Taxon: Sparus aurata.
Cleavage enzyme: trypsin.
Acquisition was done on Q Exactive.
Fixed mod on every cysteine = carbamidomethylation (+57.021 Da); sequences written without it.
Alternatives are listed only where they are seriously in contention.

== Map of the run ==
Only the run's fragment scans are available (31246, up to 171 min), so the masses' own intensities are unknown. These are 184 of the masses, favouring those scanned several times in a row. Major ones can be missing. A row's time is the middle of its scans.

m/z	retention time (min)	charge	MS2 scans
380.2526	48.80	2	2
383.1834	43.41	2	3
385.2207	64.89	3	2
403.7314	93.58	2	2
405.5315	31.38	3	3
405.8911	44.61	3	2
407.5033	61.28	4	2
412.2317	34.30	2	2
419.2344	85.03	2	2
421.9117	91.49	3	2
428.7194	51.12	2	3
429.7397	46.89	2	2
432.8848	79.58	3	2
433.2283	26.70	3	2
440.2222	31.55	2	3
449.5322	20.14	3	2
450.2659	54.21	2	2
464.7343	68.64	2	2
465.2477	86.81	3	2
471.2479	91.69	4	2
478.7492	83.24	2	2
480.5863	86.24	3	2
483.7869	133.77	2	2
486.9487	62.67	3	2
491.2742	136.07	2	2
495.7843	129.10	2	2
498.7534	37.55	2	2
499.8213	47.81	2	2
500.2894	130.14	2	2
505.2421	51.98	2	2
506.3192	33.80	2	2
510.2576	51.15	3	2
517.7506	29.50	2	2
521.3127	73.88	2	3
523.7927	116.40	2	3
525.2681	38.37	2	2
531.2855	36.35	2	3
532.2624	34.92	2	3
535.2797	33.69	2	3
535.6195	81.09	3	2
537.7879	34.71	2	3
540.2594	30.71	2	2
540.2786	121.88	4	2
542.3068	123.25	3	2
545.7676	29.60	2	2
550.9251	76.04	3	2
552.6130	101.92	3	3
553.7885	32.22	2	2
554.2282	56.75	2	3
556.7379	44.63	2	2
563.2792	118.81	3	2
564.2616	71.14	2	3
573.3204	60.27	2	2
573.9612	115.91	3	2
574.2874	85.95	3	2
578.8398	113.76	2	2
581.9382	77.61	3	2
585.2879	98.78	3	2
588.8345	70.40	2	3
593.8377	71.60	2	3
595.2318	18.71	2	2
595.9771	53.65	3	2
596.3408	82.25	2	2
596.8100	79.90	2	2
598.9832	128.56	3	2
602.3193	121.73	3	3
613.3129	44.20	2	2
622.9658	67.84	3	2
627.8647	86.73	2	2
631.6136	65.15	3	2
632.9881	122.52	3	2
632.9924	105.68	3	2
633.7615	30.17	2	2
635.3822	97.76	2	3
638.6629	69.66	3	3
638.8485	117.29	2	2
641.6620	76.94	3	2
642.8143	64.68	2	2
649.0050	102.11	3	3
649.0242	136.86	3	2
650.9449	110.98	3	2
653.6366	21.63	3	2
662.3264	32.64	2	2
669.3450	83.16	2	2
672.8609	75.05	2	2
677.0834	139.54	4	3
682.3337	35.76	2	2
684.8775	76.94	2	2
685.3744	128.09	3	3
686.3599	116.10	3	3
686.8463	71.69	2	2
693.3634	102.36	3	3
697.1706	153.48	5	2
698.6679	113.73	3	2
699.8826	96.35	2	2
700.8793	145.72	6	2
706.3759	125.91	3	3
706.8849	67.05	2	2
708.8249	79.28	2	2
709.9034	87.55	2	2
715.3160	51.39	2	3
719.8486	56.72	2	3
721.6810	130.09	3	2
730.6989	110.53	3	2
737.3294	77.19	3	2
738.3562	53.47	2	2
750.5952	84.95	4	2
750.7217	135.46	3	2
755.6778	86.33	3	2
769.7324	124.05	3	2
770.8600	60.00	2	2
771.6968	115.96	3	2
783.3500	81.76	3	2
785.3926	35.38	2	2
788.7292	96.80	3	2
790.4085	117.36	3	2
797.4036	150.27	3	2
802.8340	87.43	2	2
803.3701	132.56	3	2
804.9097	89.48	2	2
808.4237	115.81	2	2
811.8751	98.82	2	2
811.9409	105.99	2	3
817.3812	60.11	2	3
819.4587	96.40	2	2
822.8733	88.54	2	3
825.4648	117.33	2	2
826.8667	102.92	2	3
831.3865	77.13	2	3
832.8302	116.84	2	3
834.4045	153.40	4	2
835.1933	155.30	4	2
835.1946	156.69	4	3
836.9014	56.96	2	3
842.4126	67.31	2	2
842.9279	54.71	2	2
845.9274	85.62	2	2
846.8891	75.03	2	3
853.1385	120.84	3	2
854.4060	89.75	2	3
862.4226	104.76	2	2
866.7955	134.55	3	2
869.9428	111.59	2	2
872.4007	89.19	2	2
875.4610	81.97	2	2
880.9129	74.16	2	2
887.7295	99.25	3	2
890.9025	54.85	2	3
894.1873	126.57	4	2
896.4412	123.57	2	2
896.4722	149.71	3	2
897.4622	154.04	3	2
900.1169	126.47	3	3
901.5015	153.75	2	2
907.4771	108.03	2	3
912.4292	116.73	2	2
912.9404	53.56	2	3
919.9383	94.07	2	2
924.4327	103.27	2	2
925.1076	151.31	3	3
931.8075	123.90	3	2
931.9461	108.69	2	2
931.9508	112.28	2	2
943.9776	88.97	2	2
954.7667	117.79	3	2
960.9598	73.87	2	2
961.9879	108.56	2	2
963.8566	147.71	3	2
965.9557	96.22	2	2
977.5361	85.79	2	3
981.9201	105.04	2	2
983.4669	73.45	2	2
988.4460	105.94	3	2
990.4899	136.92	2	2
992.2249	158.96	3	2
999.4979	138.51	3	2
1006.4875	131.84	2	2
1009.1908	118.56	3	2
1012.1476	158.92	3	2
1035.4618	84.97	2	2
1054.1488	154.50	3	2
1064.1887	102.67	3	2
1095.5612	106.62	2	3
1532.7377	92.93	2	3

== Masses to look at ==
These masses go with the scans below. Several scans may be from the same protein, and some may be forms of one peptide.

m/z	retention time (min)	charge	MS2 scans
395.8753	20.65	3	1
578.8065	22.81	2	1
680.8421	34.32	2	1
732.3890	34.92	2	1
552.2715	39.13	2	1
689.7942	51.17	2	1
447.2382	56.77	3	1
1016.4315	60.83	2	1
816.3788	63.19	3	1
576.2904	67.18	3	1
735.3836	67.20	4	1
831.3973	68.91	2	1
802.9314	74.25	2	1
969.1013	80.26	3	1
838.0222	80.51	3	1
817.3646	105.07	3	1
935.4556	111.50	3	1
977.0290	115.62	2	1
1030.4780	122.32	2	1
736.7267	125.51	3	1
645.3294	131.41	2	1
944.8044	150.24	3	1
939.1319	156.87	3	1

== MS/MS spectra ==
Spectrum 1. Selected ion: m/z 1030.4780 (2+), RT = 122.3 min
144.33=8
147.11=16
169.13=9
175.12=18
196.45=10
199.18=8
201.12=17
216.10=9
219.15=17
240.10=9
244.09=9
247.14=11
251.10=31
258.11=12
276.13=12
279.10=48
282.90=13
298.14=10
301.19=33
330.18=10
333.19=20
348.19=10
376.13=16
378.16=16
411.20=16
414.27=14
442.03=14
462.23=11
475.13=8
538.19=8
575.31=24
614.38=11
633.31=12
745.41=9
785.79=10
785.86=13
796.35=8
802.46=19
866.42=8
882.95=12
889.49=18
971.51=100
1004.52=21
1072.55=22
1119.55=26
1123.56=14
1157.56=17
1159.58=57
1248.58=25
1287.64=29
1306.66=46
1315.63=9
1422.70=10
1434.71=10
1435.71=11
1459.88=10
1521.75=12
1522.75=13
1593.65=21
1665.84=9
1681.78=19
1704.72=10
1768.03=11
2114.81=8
Peptide: DYVCSQFSTPEAVLEGTR with an M+1 precursor (0.99)
From: Transcription elongation factor SPT6 (SUPT6H, A0A671U1N2)
Identified fragments:
175.12 y1
333.19 y3
462.23 y4
575.31 y5
745.41 y7
971.51 y9
1072.55 y10
1159.58 y11
1306.66 y12
1434.71 y13
1521.75 y14
1681.78 y15
279.10 b2
378.16 b3
538.19 b4
251.10 a2
216.10 internal SQ
276.13 internal QF
298.14 internal PEA
376.13 internal CSQ
1435.71 y13 isotope
1522.75 y14 isotope

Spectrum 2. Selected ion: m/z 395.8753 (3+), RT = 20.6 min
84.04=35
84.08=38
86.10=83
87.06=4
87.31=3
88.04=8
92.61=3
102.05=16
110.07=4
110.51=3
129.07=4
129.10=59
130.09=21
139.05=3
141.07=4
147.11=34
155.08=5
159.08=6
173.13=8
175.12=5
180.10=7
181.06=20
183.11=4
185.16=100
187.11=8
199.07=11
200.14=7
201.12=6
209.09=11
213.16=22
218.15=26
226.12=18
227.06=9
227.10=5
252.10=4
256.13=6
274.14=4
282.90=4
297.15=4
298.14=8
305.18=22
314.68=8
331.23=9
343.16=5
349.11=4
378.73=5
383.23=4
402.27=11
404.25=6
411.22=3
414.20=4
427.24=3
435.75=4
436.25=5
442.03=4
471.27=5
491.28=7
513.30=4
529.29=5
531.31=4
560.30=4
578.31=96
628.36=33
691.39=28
Peptide: EDANKPEALAK (0.99)
From: Heterogeneous nuclear ribonucleoprotein A0 (HNRNPA0, A0A671YDI5)
Identified fragments:
147.11 y1
218.15 y2
331.23 y3
402.27 y4
531.31 y5
628.36 y6
314.68 y6^2+
378.73 y7^2+
435.75 y8^2+
471.27 y9^2+
129.10 y1-H2O
130.09 y1-NH3
200.14 y2-H2O
201.12 y2-NH3
513.30 y5-H2O
427.24 y8-NH3^2+
227.06 b2-H2O
102.05 a1
298.14 internal PEA
411.22 internal PEAL
84.04 immonium E-H2O
84.08 immonium K-NH3
86.10 immonium L/I
87.06 immonium N
88.04 immonium D
436.25 y8^2+ isotope
Probable co-eluting peptide: VLSSVSAK/2 at m/z 395.74, with b2 213.16, y3 305.18, y4 404.25, y5 491.28, y6 578.31, y7 691.39

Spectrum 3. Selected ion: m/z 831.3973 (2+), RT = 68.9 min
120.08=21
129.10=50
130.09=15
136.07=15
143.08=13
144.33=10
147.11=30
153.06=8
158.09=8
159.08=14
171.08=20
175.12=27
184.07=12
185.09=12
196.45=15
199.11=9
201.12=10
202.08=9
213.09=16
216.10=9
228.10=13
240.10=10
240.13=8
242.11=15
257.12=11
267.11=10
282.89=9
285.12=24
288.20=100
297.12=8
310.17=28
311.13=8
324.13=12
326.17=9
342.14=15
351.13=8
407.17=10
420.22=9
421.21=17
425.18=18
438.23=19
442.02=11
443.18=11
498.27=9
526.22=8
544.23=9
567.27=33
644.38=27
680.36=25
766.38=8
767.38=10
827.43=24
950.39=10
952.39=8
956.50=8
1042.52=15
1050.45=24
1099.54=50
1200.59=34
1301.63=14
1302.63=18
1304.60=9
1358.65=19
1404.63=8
Peptide: unknown

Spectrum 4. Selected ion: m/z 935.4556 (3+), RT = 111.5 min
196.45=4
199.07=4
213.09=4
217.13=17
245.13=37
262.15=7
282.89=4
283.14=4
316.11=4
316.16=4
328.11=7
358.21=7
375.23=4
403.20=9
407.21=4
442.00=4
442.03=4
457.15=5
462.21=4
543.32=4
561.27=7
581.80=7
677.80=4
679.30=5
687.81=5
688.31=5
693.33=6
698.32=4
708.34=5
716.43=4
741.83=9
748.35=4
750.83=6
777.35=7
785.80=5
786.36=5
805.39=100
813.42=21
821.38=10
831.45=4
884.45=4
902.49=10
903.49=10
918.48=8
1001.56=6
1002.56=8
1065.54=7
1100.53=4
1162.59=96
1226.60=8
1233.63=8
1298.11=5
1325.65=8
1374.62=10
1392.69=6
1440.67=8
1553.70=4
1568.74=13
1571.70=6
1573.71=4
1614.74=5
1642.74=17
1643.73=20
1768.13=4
Peptide: AGPSGLNSHPSASSYSAAPFIPFSGGGQR (0.90)
From: ASPSCR1 tether for SLC2A4, UBX domain containing (aspscr1, A0A671TLF3)
Identified fragments:
561.27 y6
708.34 y7
805.39 y8
403.20 y8^2+
918.48 y9
1065.54 y10
1162.59 y11
581.80 y11^2+
1233.63 y12
821.38 b9
750.83 b16^2+
1571.70 b17
786.36 b17^2+
1642.74 b18
698.32 b15-H2O^2+
741.83 b16-H2O^2+
1553.70 b17-H2O
777.35 b17-H2O^2+
1614.74 a18
217.13 internal PF-CO
245.13 internal PF
316.16 internal APF
358.21 internal PFI
1643.73 b18 isotope

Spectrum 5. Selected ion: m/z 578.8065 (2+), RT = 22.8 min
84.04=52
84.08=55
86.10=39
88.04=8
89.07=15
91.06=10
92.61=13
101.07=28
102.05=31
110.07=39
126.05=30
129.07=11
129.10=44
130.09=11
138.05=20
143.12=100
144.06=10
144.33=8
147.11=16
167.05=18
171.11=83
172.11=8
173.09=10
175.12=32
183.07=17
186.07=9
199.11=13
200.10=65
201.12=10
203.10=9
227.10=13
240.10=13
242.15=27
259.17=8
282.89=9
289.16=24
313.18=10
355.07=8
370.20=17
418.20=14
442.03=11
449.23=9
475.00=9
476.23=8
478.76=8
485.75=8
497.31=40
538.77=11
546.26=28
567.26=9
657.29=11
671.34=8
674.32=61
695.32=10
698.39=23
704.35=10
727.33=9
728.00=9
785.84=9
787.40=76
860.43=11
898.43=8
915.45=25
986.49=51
Peptide: AVAQLQQENR (0.99)
From: Smoothelin, like (SMTNL2, A0A671U6C7)
Identified fragments:
175.12 y1
289.16 y2
418.20 y3
546.26 y4
674.32 y5
787.40 y6
915.45 y7
986.49 y8
171.11 b2
242.15 b3
370.20 b4
657.29 y5-NH3
898.43 y7-NH3
449.23 y7-H2O^2+
143.12 a2
172.11 internal AQ-CO
200.10 internal AQ
313.18 internal AQL
84.04 immonium E-H2O
86.10 immonium L/I
101.07 immonium Q
102.05 immonium E

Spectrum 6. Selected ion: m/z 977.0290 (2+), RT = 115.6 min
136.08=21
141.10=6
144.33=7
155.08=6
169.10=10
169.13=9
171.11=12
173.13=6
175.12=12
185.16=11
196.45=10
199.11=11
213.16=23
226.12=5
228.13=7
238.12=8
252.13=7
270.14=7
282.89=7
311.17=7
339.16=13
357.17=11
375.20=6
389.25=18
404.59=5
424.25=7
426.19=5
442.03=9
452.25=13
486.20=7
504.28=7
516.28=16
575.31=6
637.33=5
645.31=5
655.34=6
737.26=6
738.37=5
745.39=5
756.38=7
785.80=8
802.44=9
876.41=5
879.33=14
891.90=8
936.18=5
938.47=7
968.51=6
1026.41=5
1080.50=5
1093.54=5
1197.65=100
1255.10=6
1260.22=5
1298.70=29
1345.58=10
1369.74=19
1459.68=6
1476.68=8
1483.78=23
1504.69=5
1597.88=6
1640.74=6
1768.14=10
Peptide: TPASLNATPANINIADLTR (0.90)
From: Transcription elongation factor SPT6 (SUPT6H, A0A671U1N2)
Identified fragments:
175.12 y1
389.25 y3
504.28 y4
575.31 y5
802.44 y7
1197.65 y11
1298.70 y12
1369.74 y13
1483.78 y14
199.11 b2
270.14 b3
357.17 b4
655.34 b7
756.38 b8
252.13 b3-H2O
339.16 b4-H2O
452.25 b5-H2O
637.33 b7-H2O
738.37 b8-H2O
171.11 a2
968.51 precursor-NH3^2+
141.10 internal PA-CO
169.10 internal PA
228.13 internal LN

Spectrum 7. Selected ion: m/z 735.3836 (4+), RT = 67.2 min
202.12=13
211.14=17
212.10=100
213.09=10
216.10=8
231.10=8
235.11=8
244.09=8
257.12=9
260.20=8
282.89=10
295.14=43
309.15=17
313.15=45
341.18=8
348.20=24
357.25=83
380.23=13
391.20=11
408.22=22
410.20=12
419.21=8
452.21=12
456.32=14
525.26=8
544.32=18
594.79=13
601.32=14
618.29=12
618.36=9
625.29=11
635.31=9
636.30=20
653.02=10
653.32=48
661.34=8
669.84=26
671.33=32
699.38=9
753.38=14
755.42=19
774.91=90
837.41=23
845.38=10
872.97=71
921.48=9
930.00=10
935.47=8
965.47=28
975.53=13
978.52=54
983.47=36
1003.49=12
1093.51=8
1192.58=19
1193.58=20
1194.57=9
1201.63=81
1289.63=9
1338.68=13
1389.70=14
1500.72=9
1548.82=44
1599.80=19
Peptide: ETKPSQPSQPNPVPLHPETSTTEVPIK (0.90)
From: ASPSCR1 tether for SLC2A4, UBX domain containing (aspscr1, A0A671TLF3)
Identified fragments:
260.20 y2
357.25 y3
456.32 y4
975.53 y9
1201.63 y11
601.32 y11^2+
1338.68 y12
669.84 y12^2+
1548.82 y14
774.91 y14^2+
872.97 y16^2+
930.00 y17^2+
978.52 y18^2+
231.10 b2
671.33 b6
983.47 b9
1194.57 b11
921.48 y17-NH3^2+
213.09 b2-H2O
341.18 b3-H2O
525.26 b5-H2O
653.32 b6-H2O
837.41 b8-H2O
419.21 b8-H2O^2+
965.47 b9-H2O
211.14 internal PL
212.10 internal PN
216.10 internal SQ
295.14 internal PSQ-H2O
309.15 internal PNP
313.15 internal PSQ
348.20 internal PLH
408.22 internal PNPV
410.20 internal PSQP
544.32 internal PVPLH
618.36 internal PNPVPL
625.29 internal PSQPSQ

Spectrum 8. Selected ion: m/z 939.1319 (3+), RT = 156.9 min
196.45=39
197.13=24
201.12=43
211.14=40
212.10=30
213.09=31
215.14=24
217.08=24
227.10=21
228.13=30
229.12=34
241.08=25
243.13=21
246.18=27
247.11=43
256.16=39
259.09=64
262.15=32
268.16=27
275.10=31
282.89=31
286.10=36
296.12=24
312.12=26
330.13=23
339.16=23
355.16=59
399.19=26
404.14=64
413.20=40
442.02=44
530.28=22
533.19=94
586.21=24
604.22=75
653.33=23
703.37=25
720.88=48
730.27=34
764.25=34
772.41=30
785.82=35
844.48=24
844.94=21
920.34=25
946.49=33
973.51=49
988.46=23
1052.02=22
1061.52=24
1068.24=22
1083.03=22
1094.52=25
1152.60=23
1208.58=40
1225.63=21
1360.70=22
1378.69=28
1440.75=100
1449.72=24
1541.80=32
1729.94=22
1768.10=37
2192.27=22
Peptide: [-17.0265]-QYEEACGVGVVVTPEQIEEAVEAVVK (0.90)
From: Glutamine--tRNA ligase (QARS1, A0A671WX03)
Identified fragments:
246.18 y2
844.48 y8
973.51 y9
1440.75 y13
720.88 y13^2+
1541.80 y14
275.10 b2
404.14 b3
533.19 b4
604.22 b5
764.25 b6
920.34 b8
586.21 b5-H2O
247.11 a2
256.16 internal VGV
312.12 internal EEA-H2O
330.13 internal EEA
355.16 internal PEQ

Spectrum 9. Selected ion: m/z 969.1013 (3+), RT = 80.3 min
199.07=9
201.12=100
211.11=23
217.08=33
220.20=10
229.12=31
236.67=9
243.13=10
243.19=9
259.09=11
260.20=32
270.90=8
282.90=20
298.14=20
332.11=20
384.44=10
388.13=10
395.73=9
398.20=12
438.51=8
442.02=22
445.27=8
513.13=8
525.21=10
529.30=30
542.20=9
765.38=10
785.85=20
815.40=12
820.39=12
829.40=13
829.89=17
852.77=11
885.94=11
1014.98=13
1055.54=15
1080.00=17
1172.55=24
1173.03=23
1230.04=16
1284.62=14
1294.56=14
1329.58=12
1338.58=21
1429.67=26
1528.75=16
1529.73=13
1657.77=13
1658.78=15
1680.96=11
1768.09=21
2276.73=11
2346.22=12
Peptide: EVSEDGEEEELEVEQEEEQKGPDLK with an M+2 precursor (0.90)
From: Transcription elongation factor SPT6 (SUPT6H, A0A671U1N2)
Identified fragments:
260.20 y2
529.30 y5
1429.67 y12
1528.75 y13
1657.77 y14
829.40 y14^2+
885.94 y15^2+
1014.98 y17^2+
1230.04 y21^2+
1294.56 y22^2+
229.12 b2
820.39 y14-H2O^2+
1329.58 y23-NH3^2+
211.11 b2-H2O
298.14 b3-H2O
542.20 b5-H2O
201.12 a2
199.07 internal SE-H2O
217.08 internal SE
243.13 internal EL
259.09 internal EE
332.11 internal SED
388.13 internal EEE
398.20 internal KGPD
829.89 y14^2+ isotope
1658.78 y14 isotope

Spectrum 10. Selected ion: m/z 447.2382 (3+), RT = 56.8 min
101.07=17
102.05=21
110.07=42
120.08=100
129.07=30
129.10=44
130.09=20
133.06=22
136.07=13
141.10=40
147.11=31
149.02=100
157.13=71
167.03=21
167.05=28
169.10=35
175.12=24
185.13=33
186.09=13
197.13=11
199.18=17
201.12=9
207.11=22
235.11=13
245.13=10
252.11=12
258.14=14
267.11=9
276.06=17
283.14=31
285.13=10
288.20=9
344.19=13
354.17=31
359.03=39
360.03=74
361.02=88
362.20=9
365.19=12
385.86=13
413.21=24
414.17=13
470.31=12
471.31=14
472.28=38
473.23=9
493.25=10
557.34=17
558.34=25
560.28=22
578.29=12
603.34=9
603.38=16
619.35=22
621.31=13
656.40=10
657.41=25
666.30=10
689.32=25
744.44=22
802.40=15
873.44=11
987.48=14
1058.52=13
Peptide: LAPANALEFHEK (0.99)
From: Phosphatidylinositol transfer protein beta isoform (LOC115582027, A0A671YA58)
Identified fragments:
147.11 y1
413.21 y3
207.11 y3^2+
560.28 y4
689.32 y5
802.40 y6
873.44 y7
987.48 y8
1058.52 y9
578.29 y10^2+
385.86 y10^3+
185.13 b2
129.10 y1-H2O
130.09 y1-NH3
258.14 y2-H2O
157.13 a2
283.14 internal PAN
354.17 internal APAN
414.17 internal EFH
102.05 immonium E
110.07 immonium H
120.08 immonium F

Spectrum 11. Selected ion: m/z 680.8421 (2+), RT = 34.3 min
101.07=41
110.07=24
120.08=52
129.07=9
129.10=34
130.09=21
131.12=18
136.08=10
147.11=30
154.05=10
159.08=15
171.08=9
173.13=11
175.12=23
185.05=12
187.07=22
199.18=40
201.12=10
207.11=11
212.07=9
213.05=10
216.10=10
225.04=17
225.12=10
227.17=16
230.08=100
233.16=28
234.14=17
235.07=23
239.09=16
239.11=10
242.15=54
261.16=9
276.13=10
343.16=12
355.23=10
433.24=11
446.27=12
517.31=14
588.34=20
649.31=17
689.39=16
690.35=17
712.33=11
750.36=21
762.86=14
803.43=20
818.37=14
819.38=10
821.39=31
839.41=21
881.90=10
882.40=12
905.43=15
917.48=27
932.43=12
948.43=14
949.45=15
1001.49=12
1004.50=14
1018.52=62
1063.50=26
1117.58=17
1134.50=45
Peptide: DNITNNTAAATVR (0.99)
From: Protein MON2 homolog (MON2, A0A671Z071)
Identified fragments:
175.12 y1
446.27 y4
517.31 y5
588.34 y6
689.39 y7
803.43 y8
917.48 y9
1018.52 y10
230.08 b2
343.16 b3
1001.49 y10-NH3
212.07 b2-H2O
213.05 b2-NH3
Probable co-eluting peptide: DALNQATSQAESK/2 at m/z 681.83, with y1 147.11, b2 187.07, y2 234.14, y6 649.31, y7 750.36, y8 821.39, y9 949.45, y10 1063.50

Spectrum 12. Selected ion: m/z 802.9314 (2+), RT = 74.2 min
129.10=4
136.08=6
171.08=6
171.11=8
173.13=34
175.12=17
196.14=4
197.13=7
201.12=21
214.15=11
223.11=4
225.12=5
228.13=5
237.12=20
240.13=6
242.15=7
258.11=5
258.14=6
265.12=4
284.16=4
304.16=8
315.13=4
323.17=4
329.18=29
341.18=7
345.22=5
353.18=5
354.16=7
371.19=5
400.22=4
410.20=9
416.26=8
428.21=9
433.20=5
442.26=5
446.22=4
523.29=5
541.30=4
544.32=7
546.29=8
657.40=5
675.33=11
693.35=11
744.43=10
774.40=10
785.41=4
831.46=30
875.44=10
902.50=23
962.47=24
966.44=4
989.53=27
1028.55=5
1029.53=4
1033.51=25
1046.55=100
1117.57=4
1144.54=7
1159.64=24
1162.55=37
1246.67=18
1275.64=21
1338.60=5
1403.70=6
Peptide: unidentified

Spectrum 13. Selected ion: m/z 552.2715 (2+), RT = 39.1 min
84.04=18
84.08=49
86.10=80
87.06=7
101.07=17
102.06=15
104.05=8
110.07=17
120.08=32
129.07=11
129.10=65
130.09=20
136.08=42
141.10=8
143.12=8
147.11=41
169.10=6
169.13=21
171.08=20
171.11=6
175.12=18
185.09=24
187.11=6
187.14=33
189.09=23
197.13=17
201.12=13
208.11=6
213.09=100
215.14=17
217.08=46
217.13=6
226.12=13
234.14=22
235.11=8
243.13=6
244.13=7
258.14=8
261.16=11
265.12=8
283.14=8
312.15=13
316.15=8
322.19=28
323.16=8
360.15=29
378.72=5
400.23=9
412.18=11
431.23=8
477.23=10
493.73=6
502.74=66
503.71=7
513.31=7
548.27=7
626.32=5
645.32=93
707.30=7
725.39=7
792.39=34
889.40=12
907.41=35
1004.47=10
Peptide: VPDFPANESK (0.99)
From: Glutamine--tRNA ligase (QARS1, A0A671WX03)
Identified fragments:
147.11 y1
234.14 y2
477.23 y4
548.27 y5
645.32 y6
323.16 y6^2+
792.39 y7
907.41 y8
1004.47 y9
502.74 y9^2+
197.13 b2
312.15 b3
129.10 y1-H2O
130.09 y1-NH3
889.40 y8-H2O
493.73 y9-H2O^2+
169.13 a2
283.14 internal PAN
360.15 internal PDF
412.18 internal PANE
84.04 immonium E-H2O
84.08 immonium K-NH3
87.06 immonium N
102.06 immonium E
120.08 immonium F

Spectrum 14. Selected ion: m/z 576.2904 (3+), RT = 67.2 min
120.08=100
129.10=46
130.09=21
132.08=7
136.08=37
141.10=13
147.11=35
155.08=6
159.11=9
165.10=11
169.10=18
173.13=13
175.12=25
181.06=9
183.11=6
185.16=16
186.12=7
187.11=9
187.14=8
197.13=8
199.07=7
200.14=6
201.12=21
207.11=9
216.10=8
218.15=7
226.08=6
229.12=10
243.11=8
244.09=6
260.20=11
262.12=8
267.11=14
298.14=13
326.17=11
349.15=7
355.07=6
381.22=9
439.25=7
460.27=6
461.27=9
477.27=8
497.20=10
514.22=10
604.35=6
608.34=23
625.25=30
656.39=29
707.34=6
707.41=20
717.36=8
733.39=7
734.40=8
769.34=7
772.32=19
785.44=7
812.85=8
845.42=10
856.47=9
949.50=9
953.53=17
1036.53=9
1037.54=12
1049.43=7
Peptide: HETEQFPAEPVELAK with an M+2 precursor (0.99)
From: Transcription elongation factor SPT6 (SUPT6H, A0A671U1N2)
Identified fragments:
147.11 y1
218.15 y2
460.27 y4
656.39 y6
785.44 y7
856.47 y8
953.53 y9
477.27 y9^2+
267.11 b2
497.20 b4
625.25 b5
772.32 b6
129.10 y1-H2O
130.09 y1-NH3
200.14 y2-H2O
201.12 y2-NH3
298.14 internal PAE
326.17 internal EPV
439.25 internal PVEL
120.08 immonium F

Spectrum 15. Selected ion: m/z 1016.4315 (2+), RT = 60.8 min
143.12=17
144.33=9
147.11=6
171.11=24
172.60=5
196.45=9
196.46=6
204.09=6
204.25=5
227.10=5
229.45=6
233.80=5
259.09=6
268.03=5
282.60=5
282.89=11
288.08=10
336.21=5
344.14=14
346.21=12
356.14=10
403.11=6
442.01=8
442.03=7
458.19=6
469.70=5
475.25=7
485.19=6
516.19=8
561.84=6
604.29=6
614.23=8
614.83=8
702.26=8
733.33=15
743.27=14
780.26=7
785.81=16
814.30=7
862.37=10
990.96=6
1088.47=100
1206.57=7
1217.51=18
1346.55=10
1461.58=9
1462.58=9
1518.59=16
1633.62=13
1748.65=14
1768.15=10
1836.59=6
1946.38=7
Peptide: GLIDDGDEEPEEEEEAQK (0.99)
From: Transcription elongation factor SPT6 (SUPT6H, A0A671U1N2)
Identified fragments:
147.11 y1
346.21 y3
475.25 y4
604.29 y5
733.33 y6
862.37 y7
1088.47 y9
1217.51 y10
1346.55 y11
1461.58 y12
1518.59 y13
1633.62 y14
1748.65 y15
171.11 b2
143.12 a2
227.10 internal EP
259.09 internal EE
288.08 internal DDG
344.14 internal IDD
356.14 internal EEP
403.11 internal DDGD
458.19 internal EEAQ
485.19 internal EEPE
614.23 internal PEEEE
743.27 internal PEEEEE
1462.58 y12 isotope

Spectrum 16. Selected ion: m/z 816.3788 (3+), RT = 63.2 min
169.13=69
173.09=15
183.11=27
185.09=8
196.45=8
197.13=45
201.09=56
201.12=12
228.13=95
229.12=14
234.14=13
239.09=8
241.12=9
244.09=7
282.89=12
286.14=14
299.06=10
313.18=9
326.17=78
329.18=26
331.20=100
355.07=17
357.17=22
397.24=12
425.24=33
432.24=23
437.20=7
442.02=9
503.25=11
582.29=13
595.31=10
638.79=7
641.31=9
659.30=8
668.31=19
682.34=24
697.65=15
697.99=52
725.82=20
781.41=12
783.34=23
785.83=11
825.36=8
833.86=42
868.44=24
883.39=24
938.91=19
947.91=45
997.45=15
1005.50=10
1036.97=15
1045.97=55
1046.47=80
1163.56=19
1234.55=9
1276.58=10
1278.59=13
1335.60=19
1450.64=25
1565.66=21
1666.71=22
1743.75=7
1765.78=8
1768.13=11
Peptide: GVAEPVEVTDNGDGTHSVSYTPSK with an M+1 precursor (0.90)
From: Filamin B (FLNB, A0A671XU40)
Identified fragments:
234.14 y2
331.20 y3
432.24 y4
595.31 y5
868.44 y8
1005.50 y9
503.25 y9^2+
1163.56 y11
582.29 y11^2+
1278.59 y12
1335.60 y13
668.31 y13^2+
228.13 b3
357.17 b4
682.34 b7
781.41 b8
313.18 y3-H2O
659.30 y13-H2O^2+
938.91 y18-NH3^2+
1036.97 y20-NH3^2+
329.18 a4
286.14 internal TPS
326.17 internal EPV
425.24 internal PVEV
437.20 internal SVSY
641.31 internal PVEVTD

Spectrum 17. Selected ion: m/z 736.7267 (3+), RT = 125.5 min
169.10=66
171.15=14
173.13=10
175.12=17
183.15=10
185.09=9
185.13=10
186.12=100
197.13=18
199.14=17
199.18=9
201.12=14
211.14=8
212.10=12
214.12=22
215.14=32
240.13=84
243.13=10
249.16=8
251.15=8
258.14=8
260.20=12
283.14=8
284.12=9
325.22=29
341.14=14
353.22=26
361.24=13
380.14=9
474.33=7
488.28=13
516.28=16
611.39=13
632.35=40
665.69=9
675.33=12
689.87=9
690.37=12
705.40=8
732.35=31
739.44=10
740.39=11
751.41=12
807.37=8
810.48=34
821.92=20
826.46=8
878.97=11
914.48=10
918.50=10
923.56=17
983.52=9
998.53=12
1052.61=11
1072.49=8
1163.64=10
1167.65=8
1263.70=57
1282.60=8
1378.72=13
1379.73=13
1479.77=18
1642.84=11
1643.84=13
Peptide: NVPAALYTDPNEIAQHLTLK (0.99)
From: TIP41-like protein (TIPRL, A0A671TTM7)
Identified fragments:
260.20 y2
361.24 y3
474.33 y4
611.39 y5
739.44 y6
810.48 y7
923.56 y8
1052.61 y9
1263.70 y11
632.35 y11^2+
1378.72 y12
689.87 y12^2+
1479.77 y13
740.39 y13^2+
1642.84 y14
821.92 y14^2+
665.69 y18^3+
214.12 b2
186.12 a2
240.13 internal PAA
341.14 internal PNE
353.22 internal PAAL
380.14 internal YTD
516.28 internal PAALY
690.37 y12^2+ isotope
1379.73 y12 isotope
1643.84 y14 isotope

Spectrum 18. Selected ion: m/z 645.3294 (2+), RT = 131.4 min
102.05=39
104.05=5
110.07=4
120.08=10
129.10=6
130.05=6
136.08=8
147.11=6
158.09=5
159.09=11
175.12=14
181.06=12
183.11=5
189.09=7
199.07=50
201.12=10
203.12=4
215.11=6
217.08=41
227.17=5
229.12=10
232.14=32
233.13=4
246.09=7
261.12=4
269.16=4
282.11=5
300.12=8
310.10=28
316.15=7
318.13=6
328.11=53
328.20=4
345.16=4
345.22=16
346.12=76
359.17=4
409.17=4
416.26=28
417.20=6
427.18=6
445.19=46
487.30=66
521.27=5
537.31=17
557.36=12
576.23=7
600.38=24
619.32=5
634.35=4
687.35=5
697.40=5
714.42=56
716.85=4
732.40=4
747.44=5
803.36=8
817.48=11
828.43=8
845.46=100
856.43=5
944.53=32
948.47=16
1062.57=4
Peptide: unassigned

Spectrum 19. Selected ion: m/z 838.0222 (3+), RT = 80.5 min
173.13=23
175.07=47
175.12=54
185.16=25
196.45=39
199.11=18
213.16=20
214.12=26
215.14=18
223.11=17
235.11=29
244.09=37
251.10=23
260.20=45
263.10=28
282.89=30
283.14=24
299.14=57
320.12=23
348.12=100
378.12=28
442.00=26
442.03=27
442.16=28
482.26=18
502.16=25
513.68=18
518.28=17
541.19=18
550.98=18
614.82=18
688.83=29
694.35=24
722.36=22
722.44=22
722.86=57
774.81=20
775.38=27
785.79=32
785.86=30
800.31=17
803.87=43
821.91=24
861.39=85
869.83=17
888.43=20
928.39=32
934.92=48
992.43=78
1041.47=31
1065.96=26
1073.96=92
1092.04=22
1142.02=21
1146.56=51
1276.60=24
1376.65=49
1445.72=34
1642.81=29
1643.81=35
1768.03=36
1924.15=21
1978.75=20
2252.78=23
Peptide: DSYYDFDTETEDQKQEEELK (0.99)
From: Transcription elongation factor SPT6 (SUPT6H, A0A671U1N2)
Identified fragments:
260.20 y2
518.28 y4
775.38 y6
1146.56 y9
1376.65 y11
688.83 y11^2+
803.87 y13^2+
861.39 y14^2+
934.92 y15^2+
992.43 y16^2+
1073.96 y17^2+
348.12 b3-H2O
175.07 a2
378.12 internal DFD
442.16 internal YYD
541.19 internal YDFD

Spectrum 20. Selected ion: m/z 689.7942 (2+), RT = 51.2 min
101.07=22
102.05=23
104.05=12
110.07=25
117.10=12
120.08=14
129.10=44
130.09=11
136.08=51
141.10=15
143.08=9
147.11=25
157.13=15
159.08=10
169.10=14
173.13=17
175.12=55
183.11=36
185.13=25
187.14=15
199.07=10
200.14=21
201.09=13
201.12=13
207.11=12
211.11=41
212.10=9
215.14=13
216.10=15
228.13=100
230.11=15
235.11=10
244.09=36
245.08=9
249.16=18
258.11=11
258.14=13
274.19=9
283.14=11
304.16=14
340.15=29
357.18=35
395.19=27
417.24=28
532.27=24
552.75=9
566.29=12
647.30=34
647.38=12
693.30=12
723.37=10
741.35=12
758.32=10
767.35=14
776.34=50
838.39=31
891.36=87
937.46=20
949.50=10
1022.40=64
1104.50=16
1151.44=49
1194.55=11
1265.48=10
Peptide: LNEMDEDDLER (0.99)
From: Thioredoxin domain-containing protein 9 (TXNDC9, A0A671XRU4)
Identified fragments:
175.12 y1
304.16 y2
417.24 y3
532.27 y4
647.30 y5
776.34 y6
891.36 y7
1022.40 y8
1151.44 y9
1265.48 y10
228.13 b2
357.18 b3
758.32 y6-H2O
211.11 b2-NH3
340.15 b3-NH3
200.14 a2
216.10 internal NE-CO
244.09 internal NE
245.08 internal DE
102.05 immonium E
104.05 immonium M

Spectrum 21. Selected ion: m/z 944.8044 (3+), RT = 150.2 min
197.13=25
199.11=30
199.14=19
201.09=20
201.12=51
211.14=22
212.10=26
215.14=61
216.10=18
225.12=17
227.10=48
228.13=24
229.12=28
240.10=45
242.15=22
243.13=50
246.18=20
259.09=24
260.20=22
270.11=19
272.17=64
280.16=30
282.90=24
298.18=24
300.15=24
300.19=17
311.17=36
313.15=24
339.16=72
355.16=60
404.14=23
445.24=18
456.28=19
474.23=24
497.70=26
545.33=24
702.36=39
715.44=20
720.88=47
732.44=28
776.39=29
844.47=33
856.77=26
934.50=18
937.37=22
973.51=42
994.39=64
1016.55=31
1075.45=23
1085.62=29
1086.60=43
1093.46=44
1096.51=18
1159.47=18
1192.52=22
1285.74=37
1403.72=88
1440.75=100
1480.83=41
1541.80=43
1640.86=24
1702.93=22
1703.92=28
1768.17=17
Compared with scan 8, this peptide measures about 17.02 Da heavier. The peaks in common include scan 8's y2, y8, y9, y13, y13^2+ and y14. Shifted by that mass: that scan's b8 to 937.37.
Peptide: QYEEACGVGVVVTPEQIEEAVEAVVK (0.90)
From: Glutamine--tRNA ligase (QARS1, A0A671WX03)
Identified fragments:
246.18 y2
545.33 y5
715.44 y7
844.47 y8
973.51 y9
1086.60 y10
1440.75 y13
720.88 y13^2+
1541.80 y14
1640.86 y15
937.37 b8
994.39 b9
1093.46 b10
1192.52 b11
404.14 b3-NH3
1075.45 b10-H2O
280.16 internal VTP-H2O
298.18 internal VTP
300.15 internal EAV
300.19 internal VVT
355.16 internal PEQ

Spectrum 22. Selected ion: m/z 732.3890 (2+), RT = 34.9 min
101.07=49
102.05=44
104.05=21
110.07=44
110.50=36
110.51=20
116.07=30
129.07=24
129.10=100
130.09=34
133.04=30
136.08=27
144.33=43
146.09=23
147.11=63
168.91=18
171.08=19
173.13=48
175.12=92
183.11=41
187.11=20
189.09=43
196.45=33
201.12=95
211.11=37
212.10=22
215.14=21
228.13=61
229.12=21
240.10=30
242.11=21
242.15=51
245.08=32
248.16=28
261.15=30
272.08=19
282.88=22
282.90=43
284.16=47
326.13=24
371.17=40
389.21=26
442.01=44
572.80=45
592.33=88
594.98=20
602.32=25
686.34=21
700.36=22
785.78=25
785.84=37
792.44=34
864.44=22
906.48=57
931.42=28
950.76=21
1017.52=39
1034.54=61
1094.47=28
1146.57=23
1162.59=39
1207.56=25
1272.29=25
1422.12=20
Peptide: STIQQNTVGTSSLK (0.99)
From: Zinc finger protein 451 (znf451, A0A671WWL6)
Identified fragments:
147.11 y1
592.33 y6
792.44 y8
906.48 y9
1034.54 y10
1162.59 y11
189.09 b2
129.10 y1-H2O
130.09 y1-NH3
1017.52 y10-NH3
572.80 y11-H2O^2+
171.08 b2-H2O
284.16 b3-H2O
101.07 immonium Q

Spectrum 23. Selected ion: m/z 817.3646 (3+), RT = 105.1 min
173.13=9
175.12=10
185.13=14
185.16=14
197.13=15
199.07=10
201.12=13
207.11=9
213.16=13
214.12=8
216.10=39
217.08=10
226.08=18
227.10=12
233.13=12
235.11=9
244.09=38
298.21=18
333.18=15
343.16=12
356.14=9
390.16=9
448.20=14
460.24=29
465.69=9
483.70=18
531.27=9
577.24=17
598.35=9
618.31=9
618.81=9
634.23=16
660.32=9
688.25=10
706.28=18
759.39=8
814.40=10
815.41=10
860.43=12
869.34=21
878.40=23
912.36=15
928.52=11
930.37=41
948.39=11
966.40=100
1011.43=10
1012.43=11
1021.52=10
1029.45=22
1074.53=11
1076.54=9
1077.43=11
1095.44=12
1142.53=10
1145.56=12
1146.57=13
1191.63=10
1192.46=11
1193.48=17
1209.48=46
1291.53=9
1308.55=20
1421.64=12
Peptide: NETGGGDGIEVLVNEPYEEDGEK (0.85); else DQTGGGEGVEVLVNEPYEEDGEK (0.15)
Different peptides fit this precursor.
From: Phosphatidylinositol transfer protein beta isoform (LOC115582027, A0A671YA58)
Identified fragments, taking the likeliest candidate:
333.18 y3
448.20 y4
577.24 y5
706.28 y6
869.34 y7
966.40 y8
483.70 y8^2+
1095.44 y9
1209.48 y10
1308.55 y11
1421.64 y12
244.09 b2
688.25 b8
930.37 b10
1029.45 b11
1142.53 b12
948.39 y8-H2O
1077.43 y9-H2O
1192.46 y10-NH3
1291.53 y11-NH3
226.08 b2-H2O
912.36 b10-H2O
1011.43 b11-H2O
216.10 a2
185.16 internal VL-CO
213.16 internal VL
214.12 internal VN
227.10 internal EP
343.16 internal VNE
390.16 internal EPY
634.23 internal PYEED
1012.43 b11-H2O isotope

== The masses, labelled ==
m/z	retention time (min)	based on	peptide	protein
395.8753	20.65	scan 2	EDANKPEALAK	HNRNPA0
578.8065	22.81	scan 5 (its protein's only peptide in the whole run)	AVAQLQQENR	SMTNL2 (rests on one peptide)
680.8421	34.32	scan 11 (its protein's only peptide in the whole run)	DNITNNTAAATVR	MON2 (rests on one peptide)
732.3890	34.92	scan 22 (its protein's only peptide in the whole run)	STIQQNTVGTSSLK	znf451 (rests on one peptide)
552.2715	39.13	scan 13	VPDFPANESK	QARS1
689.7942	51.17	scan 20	LNEMDEDDLER	TXNDC9
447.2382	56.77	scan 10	LAPANALEFHEK	Phosphatidylinositol transfer protein beta isoform (A0A671YA58)
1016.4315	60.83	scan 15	GLIDDGDEEPEEEEEAQK	SUPT6H
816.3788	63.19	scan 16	GVAEPVEVTDNGDGTHSVSYTPSK with an M+1 precursor	FLNB
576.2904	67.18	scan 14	HETEQFPAEPVELAK with an M+2 precursor	SUPT6H
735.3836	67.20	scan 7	ETKPSQPSQPNPVPLHPETSTTEVPIK	aspscr1
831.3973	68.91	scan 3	unknown	-
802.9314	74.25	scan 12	unknown	-
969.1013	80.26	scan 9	EVSEDGEEEELEVEQEEEQKGPDLK with an M+2 precursor	SUPT6H
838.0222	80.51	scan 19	DSYYDFDTETEDQKQEEELK	SUPT6H
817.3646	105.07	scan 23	NETGGGDGIEVLVNEPYEEDGEK	Phosphatidylinositol transfer protein beta isoform (A0A671YA58)
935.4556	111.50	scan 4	AGPSGLNSHPSASSYSAAPFIPFSGGGQR	aspscr1
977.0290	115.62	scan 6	TPASLNATPANINIADLTR	SUPT6H
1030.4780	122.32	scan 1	DYVCSQFSTPEAVLEGTR with an M+1 precursor	SUPT6H
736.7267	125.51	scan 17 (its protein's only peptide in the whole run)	NVPAALYTDPNEIAQHLTLK	TIPRL (rests on one peptide)
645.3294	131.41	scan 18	unknown	-
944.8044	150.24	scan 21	QYEEACGVGVVVTPEQIEEAVEAVVK	QARS1
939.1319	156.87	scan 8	[-17.0265]-QYEEACGVGVVVTPEQIEEAVEAVVK	QARS1

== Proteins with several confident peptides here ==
- Scans 1, 6, 9, 14, 15 and 19: 6 peptides of Transcription elongation factor SPT6 (SUPT6H, A0A671U1N2). These scans cover residues 52-69, 481-505, 546-578, 1287-1306 and 1521-1539 of its 1763 residues.
- Scans 4 and 7: 2 peptides of ASPSCR1 tether for SLC2A4, UBX domain containing (aspscr1, A0A671TLF3). These scans cover residues 196-222 and 278-306 of its 613 residues.
- Scans 8, 13 and 21: 2 peptides of Glutamine--tRNA ligase (QARS1, A0A671WX03). These scans cover residues 105-130 and 591-600 of its 774 residues.
- Scans 10 and 23: 2 peptides of Phosphatidylinositol transfer protein beta isoform (LOC115582027, A0A671YA58). These scans cover residues 32-54 and 75-86 of its 269 residues.